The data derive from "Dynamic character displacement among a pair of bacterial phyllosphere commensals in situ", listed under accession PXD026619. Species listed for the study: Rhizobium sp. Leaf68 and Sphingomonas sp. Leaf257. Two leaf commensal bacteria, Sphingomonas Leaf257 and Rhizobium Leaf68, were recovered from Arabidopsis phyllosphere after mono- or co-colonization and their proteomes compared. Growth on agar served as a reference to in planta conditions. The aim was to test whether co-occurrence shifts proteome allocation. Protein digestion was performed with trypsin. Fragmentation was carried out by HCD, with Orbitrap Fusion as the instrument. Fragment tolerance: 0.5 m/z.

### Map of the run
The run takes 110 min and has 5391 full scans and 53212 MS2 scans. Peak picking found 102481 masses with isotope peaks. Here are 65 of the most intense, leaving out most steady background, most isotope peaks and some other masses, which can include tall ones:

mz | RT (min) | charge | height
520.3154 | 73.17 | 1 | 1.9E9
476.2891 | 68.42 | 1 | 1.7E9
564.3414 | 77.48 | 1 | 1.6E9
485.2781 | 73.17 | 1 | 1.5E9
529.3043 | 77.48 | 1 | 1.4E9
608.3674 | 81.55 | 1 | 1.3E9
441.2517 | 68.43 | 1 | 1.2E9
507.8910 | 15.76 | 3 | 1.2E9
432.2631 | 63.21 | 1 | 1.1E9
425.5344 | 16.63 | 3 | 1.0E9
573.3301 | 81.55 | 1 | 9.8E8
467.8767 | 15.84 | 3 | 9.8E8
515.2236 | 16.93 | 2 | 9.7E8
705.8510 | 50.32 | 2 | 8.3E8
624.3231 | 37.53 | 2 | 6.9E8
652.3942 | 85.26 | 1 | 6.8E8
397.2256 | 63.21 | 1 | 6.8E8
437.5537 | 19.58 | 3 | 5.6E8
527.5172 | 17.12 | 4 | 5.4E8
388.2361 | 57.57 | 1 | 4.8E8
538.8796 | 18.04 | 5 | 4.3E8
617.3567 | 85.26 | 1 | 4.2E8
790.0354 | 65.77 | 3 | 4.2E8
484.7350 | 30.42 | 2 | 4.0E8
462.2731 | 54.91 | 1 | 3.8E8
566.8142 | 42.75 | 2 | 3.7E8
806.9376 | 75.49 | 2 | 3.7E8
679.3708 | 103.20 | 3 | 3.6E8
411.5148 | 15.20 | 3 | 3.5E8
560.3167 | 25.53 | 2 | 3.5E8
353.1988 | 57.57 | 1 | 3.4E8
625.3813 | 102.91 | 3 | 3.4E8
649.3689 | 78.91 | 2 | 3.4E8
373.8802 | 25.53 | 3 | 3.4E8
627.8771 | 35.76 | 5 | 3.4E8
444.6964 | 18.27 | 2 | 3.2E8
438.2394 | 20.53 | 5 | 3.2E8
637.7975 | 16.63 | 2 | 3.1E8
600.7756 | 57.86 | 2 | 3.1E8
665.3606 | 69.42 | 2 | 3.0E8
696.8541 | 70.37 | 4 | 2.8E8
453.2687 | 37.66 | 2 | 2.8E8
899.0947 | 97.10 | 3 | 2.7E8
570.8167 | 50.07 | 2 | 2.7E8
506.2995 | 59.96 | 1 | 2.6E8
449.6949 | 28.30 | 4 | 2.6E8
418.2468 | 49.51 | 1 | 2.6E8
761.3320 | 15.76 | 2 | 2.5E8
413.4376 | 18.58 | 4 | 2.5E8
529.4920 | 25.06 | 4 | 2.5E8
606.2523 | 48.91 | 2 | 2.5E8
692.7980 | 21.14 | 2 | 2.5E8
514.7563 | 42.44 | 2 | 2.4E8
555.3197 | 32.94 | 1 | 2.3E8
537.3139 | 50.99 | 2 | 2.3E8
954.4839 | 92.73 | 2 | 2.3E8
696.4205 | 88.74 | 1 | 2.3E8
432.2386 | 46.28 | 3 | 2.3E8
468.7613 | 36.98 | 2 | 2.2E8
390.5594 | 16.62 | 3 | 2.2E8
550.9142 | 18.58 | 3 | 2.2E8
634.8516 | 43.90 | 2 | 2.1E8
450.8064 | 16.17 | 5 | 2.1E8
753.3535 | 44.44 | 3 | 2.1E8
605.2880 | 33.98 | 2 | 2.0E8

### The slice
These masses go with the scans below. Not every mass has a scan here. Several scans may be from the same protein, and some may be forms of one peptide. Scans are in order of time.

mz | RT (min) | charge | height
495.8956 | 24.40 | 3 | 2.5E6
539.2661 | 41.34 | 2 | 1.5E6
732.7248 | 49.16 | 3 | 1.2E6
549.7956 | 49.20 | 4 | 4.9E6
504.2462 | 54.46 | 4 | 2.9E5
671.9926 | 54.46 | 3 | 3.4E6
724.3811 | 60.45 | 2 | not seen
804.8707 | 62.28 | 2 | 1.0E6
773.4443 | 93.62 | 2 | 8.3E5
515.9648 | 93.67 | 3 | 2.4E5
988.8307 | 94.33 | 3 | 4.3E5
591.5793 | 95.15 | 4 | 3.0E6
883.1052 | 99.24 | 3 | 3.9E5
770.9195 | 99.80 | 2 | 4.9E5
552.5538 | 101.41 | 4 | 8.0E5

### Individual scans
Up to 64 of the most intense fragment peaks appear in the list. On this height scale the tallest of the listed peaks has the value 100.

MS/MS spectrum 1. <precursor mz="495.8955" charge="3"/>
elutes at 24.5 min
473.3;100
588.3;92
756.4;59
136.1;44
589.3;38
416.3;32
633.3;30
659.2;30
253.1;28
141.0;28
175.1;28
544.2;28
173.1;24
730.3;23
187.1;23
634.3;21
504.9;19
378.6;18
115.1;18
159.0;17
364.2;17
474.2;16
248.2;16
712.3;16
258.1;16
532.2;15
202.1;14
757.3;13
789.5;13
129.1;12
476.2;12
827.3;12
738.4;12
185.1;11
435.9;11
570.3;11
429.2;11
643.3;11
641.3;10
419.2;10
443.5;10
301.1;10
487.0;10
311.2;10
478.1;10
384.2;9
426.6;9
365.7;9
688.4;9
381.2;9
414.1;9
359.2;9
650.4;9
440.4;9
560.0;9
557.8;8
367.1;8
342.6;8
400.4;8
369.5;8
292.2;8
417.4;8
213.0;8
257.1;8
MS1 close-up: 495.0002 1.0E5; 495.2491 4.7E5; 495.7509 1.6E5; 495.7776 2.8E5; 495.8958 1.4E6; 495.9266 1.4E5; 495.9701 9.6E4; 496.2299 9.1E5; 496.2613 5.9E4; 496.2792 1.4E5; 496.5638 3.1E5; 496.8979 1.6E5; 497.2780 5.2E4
Best match: ADYQHDPADGGALR (0.99)
Source protein: MlaE family lipid ABC transporter permease subunit (N4G62_02720, A0ABU5LLY0, Sphingomonas sanguinis)
Fragment matches:
136.1 imm(Y)
175.1 y1
187.1 b2
359.2 y3
365.7 b6^2
378.6 y8^2
414.1 b7^2
416.3 y4
417.4 y4+i
473.3 y5
474.2 y5+i
478.1 b4
504.9 y10^2
570.3 y6-H2O
588.3 y6
589.3 y6+i
650.4 y12^2
659.2 y7
712.3 b6-H2O
730.3 b6
756.4 y8
757.3 y8+i
827.3 b7

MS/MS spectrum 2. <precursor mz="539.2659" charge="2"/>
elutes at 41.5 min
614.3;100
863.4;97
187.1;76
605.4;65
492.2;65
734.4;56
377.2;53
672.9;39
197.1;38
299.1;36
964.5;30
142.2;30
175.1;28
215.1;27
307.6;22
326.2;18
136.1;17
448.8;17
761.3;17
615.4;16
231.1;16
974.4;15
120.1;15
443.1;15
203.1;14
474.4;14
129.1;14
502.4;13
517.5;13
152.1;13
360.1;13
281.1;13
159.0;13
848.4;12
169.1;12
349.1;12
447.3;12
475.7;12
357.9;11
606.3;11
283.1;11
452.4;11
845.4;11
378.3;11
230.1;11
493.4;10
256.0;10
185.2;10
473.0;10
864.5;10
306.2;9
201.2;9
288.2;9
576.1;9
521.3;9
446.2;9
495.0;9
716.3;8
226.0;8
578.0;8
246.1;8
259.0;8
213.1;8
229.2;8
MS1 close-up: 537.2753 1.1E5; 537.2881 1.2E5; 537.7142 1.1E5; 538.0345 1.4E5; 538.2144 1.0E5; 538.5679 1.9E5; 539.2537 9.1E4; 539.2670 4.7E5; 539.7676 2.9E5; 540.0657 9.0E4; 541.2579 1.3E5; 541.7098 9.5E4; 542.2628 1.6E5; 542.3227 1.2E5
Best match: LTEEIDAMR (0.99)
Source protein: MlaE family lipid ABC transporter permease subunit (N4G62_02720, A0ABU5LLY0, Sphingomonas sanguinis)
Fragment matches:
175.1 y1
187.1 a2
197.1 b2-H2O
215.1 b2
288.2 y2-H2O
306.2 y2
326.2 b3-H2O
360.1 y3-NH3
377.2 y3
378.3 y3+i
492.2 y4
493.4 y4+i
605.4 y5
606.3 y5+i
734.4 y6
845.4 y7-H2O
863.4 y7
864.5 y7+i
964.5 y8

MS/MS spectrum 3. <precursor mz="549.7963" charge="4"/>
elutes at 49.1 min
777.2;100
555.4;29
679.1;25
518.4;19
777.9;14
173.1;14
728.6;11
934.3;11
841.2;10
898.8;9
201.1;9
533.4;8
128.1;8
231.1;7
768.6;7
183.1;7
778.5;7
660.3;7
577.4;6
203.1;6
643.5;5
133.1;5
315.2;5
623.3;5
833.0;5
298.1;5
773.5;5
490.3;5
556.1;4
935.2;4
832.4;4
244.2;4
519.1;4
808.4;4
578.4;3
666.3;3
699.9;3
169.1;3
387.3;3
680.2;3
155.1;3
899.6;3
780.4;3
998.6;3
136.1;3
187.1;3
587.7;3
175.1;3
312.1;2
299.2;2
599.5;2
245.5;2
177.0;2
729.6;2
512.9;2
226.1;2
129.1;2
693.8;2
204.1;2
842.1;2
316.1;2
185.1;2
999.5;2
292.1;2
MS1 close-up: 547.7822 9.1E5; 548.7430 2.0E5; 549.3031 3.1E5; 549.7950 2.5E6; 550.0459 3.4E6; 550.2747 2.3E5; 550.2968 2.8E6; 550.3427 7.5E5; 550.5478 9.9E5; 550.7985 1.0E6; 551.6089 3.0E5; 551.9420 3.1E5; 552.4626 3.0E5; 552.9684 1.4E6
Best match: VTEADQPVAMRPKPVSPFAR (0.99)
Source protein: a variant or close relative of MlaE family lipid ABC transporter permease subunit (N4G62_02720, A0ABU5LLY0, Sphingomonas sanguinis)
Fragment matches:
173.1 a2
175.1 y1
183.1 b2-H2O
201.1 b2
312.1 b3-H2O
490.3 y4
518.4 y14^3
555.4 y15-H2O^3 or y15-NH3^3
577.4 y5
643.5 y11^2
679.1 y12^2
728.6 y13^2
773.5 y7
777.2 y14^2
841.2 y15^2
898.8 y16^2
934.3 y17^2

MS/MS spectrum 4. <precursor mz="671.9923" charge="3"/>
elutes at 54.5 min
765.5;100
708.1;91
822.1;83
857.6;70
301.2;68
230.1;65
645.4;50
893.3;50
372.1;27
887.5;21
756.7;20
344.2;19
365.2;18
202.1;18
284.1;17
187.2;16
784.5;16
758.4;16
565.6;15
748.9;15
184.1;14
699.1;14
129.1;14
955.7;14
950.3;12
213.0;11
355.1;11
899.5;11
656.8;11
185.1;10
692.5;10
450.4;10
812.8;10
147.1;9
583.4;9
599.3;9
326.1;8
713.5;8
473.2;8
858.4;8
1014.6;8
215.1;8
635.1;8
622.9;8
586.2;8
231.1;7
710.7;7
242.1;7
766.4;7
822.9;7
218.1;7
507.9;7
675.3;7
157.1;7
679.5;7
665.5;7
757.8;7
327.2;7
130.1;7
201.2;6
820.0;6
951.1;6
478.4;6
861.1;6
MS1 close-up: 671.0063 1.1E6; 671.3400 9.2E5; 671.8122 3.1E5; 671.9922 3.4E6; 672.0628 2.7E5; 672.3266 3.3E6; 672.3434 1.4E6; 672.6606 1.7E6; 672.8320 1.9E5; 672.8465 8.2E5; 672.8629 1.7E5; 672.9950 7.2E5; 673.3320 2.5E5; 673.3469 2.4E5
Best match: NDAAIDGLDDDQRHLFAK (0.99)
Source protein: MlaE family lipid ABC transporter permease subunit (N4G62_02720, A0ABU5LLY0, Sphingomonas sanguinis)
Fragment matches:
129.1 y1-H2O
147.1 y1
201.2 y2-NH3
202.1 a2
213.0 b2-NH3
218.1 y2
230.1 b2
284.1 b3-NH3
301.2 b3
344.2 a4
355.1 b4-NH3
365.2 y3
372.1 b4
450.4 y7^2
478.4 y4
507.9 y8^2
565.6 y9^2
679.5 y11^2
699.1 y12-H2O^2
708.1 y12^2
765.5 y13^2
822.1 y14^2
857.6 y15^2
893.3 y16^2
899.5 y7
950.3 y17^2
1014.6 y8

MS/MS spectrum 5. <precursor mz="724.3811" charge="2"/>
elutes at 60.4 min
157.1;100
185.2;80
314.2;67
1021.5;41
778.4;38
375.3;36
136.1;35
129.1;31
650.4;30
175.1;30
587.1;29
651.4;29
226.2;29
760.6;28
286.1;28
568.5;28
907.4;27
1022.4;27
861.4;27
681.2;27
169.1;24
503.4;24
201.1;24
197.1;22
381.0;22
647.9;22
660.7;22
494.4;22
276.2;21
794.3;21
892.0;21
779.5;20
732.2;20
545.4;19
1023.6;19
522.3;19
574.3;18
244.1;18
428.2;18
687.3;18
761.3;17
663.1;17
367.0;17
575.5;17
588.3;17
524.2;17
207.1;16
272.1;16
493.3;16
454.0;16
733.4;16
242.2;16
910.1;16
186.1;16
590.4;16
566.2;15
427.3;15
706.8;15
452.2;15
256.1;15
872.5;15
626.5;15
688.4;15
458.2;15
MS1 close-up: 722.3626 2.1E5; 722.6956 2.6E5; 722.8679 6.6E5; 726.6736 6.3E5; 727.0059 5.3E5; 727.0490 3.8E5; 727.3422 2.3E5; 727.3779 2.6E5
Best match: AIEINEQFQVTR (0.99)
Source protein: Probable malate:quinone oxidoreductase (mqo, A0ABU5LS70, Sphingomonas sanguinis)
Fragment matches:
157.1 a2 or y1-H2O
175.1 y1
185.2 b2
276.2 y2
286.1 a3
314.2 b3
375.3 y3
427.3 b4
503.4 y4
524.2 b5-NH3
650.4 y5
778.4 y6
779.5 y6+i
907.4 y7
1021.5 y8
1022.4 y8+i

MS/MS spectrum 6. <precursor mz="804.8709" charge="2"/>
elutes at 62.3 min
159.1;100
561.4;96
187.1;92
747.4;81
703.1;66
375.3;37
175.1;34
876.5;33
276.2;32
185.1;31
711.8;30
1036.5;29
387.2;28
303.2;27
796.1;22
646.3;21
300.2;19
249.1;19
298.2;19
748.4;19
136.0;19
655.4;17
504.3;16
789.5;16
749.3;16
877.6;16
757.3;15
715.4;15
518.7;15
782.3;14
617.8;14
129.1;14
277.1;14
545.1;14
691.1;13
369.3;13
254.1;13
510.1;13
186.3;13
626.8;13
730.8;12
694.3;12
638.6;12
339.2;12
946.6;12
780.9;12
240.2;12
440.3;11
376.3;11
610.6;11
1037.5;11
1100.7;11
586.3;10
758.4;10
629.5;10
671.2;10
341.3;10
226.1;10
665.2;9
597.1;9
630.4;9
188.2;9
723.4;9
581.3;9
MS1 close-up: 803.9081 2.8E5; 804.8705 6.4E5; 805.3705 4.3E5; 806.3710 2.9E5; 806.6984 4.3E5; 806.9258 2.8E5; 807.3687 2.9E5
Best match: SVLGTDC[Carbamidomethyl]EWGEVTR (0.99)
Source protein: Probable malate:quinone oxidoreductase (mqo, A0ABU5LS70, Sphingomonas sanguinis)
Fragment matches:
175.1 y1
187.1 b2
276.2 y2
300.2 b3
339.2 b4-H2O
375.3 y3
376.3 y3+i
440.3 b5-H2O
504.3 y4
518.7 y8^2
561.4 y5
626.8 y10^2
655.4 y11^2
703.1 y12-H2O^2
715.4 b7-H2O
747.4 y6
748.4 y6+i
796.1 precursor-H2O^2
876.5 y7
877.6 y7+i
1036.5 y8
1037.5 y8+i

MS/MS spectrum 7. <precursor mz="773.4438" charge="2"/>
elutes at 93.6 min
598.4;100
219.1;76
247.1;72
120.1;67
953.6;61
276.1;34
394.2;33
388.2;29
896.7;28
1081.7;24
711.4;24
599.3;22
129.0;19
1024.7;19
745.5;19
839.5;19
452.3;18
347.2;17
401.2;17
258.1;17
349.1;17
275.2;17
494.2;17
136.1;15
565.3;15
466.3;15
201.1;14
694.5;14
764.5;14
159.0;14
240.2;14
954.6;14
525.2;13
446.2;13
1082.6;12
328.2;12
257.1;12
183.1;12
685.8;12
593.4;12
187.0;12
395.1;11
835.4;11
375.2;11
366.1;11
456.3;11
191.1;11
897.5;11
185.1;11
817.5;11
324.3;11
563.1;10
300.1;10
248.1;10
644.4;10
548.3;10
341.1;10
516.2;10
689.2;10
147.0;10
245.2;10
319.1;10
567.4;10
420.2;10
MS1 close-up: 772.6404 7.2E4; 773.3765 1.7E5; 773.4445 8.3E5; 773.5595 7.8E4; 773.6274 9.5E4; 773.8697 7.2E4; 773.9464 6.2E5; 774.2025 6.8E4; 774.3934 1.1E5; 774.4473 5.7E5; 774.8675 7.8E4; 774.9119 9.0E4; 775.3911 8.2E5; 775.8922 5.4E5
Best match: FVFAGAGGGALPILQK (0.99)
Source protein: Probable malate:quinone oxidoreductase (mqo, A0ABU5LS70, Sphingomonas sanguinis)
Fragment matches:
129.0 y1-H2O
147.0 y1
219.1 a2
247.1 b2
258.1 y2-NH3
275.2 y2
388.2 y3
394.2 b3
395.1 b3+i
494.2 a5
565.3 a6
593.4 b6
598.4 y5
599.3 y5+i
711.4 y6
817.5 b10-H2O
835.4 b10
839.5 y8
896.7 y9
897.5 y9+i
953.6 y10
954.6 y10+i
1024.7 y11
1081.7 y12
1082.6 y12+i

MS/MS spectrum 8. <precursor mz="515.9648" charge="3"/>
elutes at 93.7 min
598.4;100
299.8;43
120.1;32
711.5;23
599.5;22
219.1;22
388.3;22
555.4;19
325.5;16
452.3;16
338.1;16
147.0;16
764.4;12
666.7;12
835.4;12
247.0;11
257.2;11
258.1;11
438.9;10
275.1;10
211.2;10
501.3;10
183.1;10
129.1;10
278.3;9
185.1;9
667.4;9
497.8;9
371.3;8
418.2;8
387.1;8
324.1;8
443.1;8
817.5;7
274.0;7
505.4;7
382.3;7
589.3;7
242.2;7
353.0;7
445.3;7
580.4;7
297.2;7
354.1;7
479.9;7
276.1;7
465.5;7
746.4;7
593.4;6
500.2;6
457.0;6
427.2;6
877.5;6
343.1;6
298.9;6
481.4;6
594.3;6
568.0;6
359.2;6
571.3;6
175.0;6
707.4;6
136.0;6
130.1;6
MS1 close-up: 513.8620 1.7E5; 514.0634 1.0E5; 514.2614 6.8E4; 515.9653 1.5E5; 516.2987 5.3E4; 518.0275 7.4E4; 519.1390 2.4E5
The same neutral mass as scan 7, in a different charge state and at about the same time. The peaks in common include that scan's b2, b6, b10, y1, y2, y3, y5 and y6.
Best match: FVFAGAGGGALPILQK (0.99)
Source protein: Probable malate:quinone oxidoreductase (mqo, A0ABU5LS70, Sphingomonas sanguinis)
Fragment matches:
120.1 imm(F)
129.1 y1-H2O
147.0 y1
219.1 a2
247.0 b2
257.2 y2-H2O
275.1 y2
299.8 y5^2
371.3 y3-NH3
388.3 y3
418.2 b10^2
501.3 y4
593.4 b6
598.4 y5
599.5 y5+i
707.4 b8
711.5 y6
764.4 b9
835.4 b10

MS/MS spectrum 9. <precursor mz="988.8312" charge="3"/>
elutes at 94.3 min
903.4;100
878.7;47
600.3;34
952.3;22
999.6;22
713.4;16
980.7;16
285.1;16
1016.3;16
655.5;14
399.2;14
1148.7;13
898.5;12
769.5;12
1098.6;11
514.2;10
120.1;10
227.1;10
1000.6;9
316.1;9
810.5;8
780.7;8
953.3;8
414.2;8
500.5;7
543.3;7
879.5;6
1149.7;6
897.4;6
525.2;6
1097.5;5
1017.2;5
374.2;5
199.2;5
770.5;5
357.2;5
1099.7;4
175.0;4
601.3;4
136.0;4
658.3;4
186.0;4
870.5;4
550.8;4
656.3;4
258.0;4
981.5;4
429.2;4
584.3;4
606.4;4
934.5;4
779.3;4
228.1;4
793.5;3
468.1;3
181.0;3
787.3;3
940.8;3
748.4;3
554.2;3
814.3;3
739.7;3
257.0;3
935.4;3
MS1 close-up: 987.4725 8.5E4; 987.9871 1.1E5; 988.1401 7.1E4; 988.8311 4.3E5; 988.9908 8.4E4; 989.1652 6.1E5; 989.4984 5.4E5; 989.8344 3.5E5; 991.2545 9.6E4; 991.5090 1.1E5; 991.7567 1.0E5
Best match: SGIPEGDDYAGFPVGGSFLVTENPAIAKR (0.99)
Source protein: Probable malate:quinone oxidoreductase (mqo, A0ABU5LS70, Sphingomonas sanguinis)
Fragment matches:
120.1 imm(F)
136.0 imm(Y)
175.0 y1
258.0 b3
374.2 y3
606.4 y11^2
655.5 y6
769.5 y7
770.5 y7+i
780.7 y15^2
878.7 y17^2
898.5 y8
903.4 y26^3
952.3 y18^2
980.7 y19^2
999.6 y9
1000.6 y9+i
1016.3 y20^2
1097.5 y21^2
1098.6 y10
1099.7 y10+i

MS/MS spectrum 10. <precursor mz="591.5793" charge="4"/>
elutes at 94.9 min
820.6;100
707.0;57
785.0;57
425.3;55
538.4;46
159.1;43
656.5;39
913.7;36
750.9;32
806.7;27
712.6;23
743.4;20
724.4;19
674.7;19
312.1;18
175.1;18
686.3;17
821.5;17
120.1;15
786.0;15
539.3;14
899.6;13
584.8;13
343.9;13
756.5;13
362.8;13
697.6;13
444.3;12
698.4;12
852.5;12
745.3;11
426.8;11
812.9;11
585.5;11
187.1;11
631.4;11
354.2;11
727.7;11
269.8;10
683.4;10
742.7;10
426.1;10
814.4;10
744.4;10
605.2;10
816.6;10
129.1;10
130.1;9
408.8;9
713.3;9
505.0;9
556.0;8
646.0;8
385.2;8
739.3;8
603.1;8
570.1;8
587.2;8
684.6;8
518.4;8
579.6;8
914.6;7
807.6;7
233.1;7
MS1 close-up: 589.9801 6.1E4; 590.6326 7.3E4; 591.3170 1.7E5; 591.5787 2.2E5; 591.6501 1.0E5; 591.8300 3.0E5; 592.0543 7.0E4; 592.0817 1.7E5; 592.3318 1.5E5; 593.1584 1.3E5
Best match: RIDLSQVDRIDTVGAWLIHR (0.99)
Source protein: MlaE family lipid ABC transporter permease subunit (N4G62_02720, A0ABU5LLY0, Sphingomonas sanguinis)
Fragment matches:
129.1 a1
159.1 imm(W)
175.1 y1
269.8 y4^2
312.1 y2
362.8 y5^2
385.2 b3
425.3 y3
426.1 y3+i
426.8 y7^2
538.4 y4
539.3 y4+i
587.2 precursor-H2O^4
656.5 b11^2
707.0 b12^2
713.3 b6
724.4 y5
756.5 b13^2
785.0 b14^2
820.6 b15^2
852.5 y7
913.7 b16^2

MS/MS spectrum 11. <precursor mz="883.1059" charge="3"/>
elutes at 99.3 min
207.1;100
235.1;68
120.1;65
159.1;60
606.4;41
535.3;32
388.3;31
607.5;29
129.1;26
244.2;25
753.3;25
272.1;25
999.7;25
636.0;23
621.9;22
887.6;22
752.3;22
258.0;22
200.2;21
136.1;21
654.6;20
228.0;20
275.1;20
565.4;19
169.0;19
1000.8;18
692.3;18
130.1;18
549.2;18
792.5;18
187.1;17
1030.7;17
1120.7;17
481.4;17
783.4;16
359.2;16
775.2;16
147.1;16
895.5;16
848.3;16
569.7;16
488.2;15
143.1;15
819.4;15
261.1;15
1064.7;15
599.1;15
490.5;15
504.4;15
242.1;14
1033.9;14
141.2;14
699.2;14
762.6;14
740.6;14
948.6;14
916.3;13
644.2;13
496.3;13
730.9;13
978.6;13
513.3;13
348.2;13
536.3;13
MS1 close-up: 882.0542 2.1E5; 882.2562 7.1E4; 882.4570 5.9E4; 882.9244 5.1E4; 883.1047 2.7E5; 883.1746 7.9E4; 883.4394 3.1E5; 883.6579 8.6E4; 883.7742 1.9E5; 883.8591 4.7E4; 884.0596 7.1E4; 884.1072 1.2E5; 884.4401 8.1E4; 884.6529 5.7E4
Best match: SFINSTPHMNLVWGDENVAFLQK (0.99)
Source protein: Probable malate:quinone oxidoreductase (mqo, A0ABU5LS70, Sphingomonas sanguinis)
Fragment matches:
120.1 imm(F)
147.1 y1
159.1 imm(W)
207.1 a2
235.1 b2
275.1 y2
348.2 b3
388.3 y3
535.3 y4
536.3 y4+i
549.2 b5
565.4 b10^2
606.4 y5
621.9 b11^2
819.4 y7
948.6 y8
999.7 y17^2
1120.7 y10

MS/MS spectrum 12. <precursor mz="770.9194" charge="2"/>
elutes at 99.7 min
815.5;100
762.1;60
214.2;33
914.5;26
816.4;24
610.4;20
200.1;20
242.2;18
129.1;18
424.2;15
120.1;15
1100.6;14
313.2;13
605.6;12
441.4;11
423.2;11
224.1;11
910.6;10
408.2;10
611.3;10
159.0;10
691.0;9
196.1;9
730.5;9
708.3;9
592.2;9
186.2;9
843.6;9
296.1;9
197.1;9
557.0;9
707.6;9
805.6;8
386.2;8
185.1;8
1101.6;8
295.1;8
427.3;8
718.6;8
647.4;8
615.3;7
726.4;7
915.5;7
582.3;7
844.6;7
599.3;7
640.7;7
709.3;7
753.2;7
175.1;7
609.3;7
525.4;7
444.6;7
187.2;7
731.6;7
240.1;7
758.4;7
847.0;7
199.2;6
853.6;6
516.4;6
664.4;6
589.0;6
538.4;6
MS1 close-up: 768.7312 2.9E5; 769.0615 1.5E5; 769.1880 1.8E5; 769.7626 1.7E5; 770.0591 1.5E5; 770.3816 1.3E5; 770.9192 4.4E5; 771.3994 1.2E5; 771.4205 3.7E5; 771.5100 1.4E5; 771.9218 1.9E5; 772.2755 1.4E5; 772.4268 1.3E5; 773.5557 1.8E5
Best match: QIAQWVPLMIEGR (0.99)
Source protein: Probable malate:quinone oxidoreductase (mqo, A0ABU5LS70, Sphingomonas sanguinis)
Fragment matches:
159.0 imm(W)
175.1 y1
214.2 a2
224.1 b2-H2O
242.2 b2
295.1 b3-H2O
296.1 b3-NH3
313.2 b3
408.2 y7^2
423.2 b4-H2O
424.2 b4-NH3
441.4 b4
599.3 a5
609.3 b5-H2O
610.4 b5-NH3
611.3 b5-NH3+i
726.4 b6
762.1 precursor-H2O^2
815.5 y7
816.4 y7+i
914.5 y8
915.5 y8+i
1100.6 y9
1101.6 y9+i

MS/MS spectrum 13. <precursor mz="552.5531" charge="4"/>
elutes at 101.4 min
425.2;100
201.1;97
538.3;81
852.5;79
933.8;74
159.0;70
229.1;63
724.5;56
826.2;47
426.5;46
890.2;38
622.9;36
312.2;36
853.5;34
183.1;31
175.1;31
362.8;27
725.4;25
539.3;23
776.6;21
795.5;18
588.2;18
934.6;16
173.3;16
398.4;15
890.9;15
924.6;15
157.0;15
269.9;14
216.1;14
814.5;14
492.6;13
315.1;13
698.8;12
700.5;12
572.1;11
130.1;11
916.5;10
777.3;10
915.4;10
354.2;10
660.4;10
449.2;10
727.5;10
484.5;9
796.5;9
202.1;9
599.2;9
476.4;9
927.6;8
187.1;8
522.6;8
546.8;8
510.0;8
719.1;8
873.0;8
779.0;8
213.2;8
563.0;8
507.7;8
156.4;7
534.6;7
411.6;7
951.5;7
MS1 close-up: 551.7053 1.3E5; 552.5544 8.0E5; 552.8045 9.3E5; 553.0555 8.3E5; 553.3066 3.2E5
Compared with scan 10, the neutral mass is about 156.10 Da lighter. Shared peaks include that scan's y1, y2, y3, y4, y4^2, y5, y5^2 and y7. Moved by the same mass: that scan's b3 to 229.1 (b2 here).
Best match: IDLSQVDRIDTVGAWLIHR (0.99)
Source protein: MlaE family lipid ABC transporter permease subunit (N4G62_02720, A0ABU5LLY0, Sphingomonas sanguinis)
Fragment matches:
159.0 imm(W)
175.1 y1
201.1 a2
213.2 y3^2
229.1 b2
269.9 y4^2
312.2 y2
362.8 y5^2
398.4 y6^2
425.2 y3
476.4 y8^2
538.3 y4
622.9 y16^3
719.1 y12^2
724.5 y5
725.4 y5+i
776.6 y13^2
795.5 y6
796.5 y6+i
826.2 y14^2
852.5 y7
853.5 y7+i
890.2 y15^2
924.6 y16-H2O^2
927.6 b8
933.8 y16^2
951.5 y8

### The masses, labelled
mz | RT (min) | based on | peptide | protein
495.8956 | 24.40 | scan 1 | ADYQHDPADGGALR | MlaE family lipid ABC transporter permease subunit (A0ABU5LLY0)
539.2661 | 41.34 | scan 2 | LTEEIDAMR | MlaE family lipid ABC transporter permease subunit (A0ABU5LLY0)
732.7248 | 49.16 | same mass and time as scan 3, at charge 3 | VTEADQPVAMRPKPVSPFAR | a variant or close relative of MlaE family lipid ABC transporter permease subunit (A0ABU5LLY0)
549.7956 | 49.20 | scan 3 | VTEADQPVAMRPKPVSPFAR | a variant or close relative of MlaE family lipid ABC transporter permease subunit (A0ABU5LLY0)
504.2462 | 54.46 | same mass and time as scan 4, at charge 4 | NDAAIDGLDDDQRHLFAK | MlaE family lipid ABC transporter permease subunit (A0ABU5LLY0)
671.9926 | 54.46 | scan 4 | NDAAIDGLDDDQRHLFAK | MlaE family lipid ABC transporter permease subunit (A0ABU5LLY0)
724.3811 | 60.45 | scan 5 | AIEINEQFQVTR | mqo
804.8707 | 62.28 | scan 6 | SVLGTDC[Carbamidomethyl]EWGEVTR | mqo
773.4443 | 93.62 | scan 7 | FVFAGAGGGALPILQK | mqo
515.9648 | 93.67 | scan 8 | FVFAGAGGGALPILQK | mqo
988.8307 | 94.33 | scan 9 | SGIPEGDDYAGFPVGGSFLVTENPAIAKR | mqo
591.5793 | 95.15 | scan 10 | RIDLSQVDRIDTVGAWLIHR | MlaE family lipid ABC transporter permease subunit (A0ABU5LLY0)
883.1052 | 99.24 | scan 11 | SFINSTPHMNLVWGDENVAFLQK | mqo
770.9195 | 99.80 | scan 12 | QIAQWVPLMIEGR | mqo
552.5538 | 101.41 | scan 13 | IDLSQVDRIDTVGAWLIHR | MlaE family lipid ABC transporter permease subunit (A0ABU5LLY0)

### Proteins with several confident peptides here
- Scans 1, 2, 3, 4, 10 and 13: 6 peptides of MlaE family lipid ABC transporter permease subunit (N4G62_02720, A0ABU5LLY0, Sphingomonas sanguinis) or of its close relatives.
- Scans 5, 6, 7, 8, 9, 11 and 12: 6 peptides of Probable malate:quinone oxidoreductase (mqo, A0ABU5LS70, Sphingomonas sanguinis). These scans cover residues 137-148, 165-187, 209-221, 232-245 and 295-339 of its 583 residues.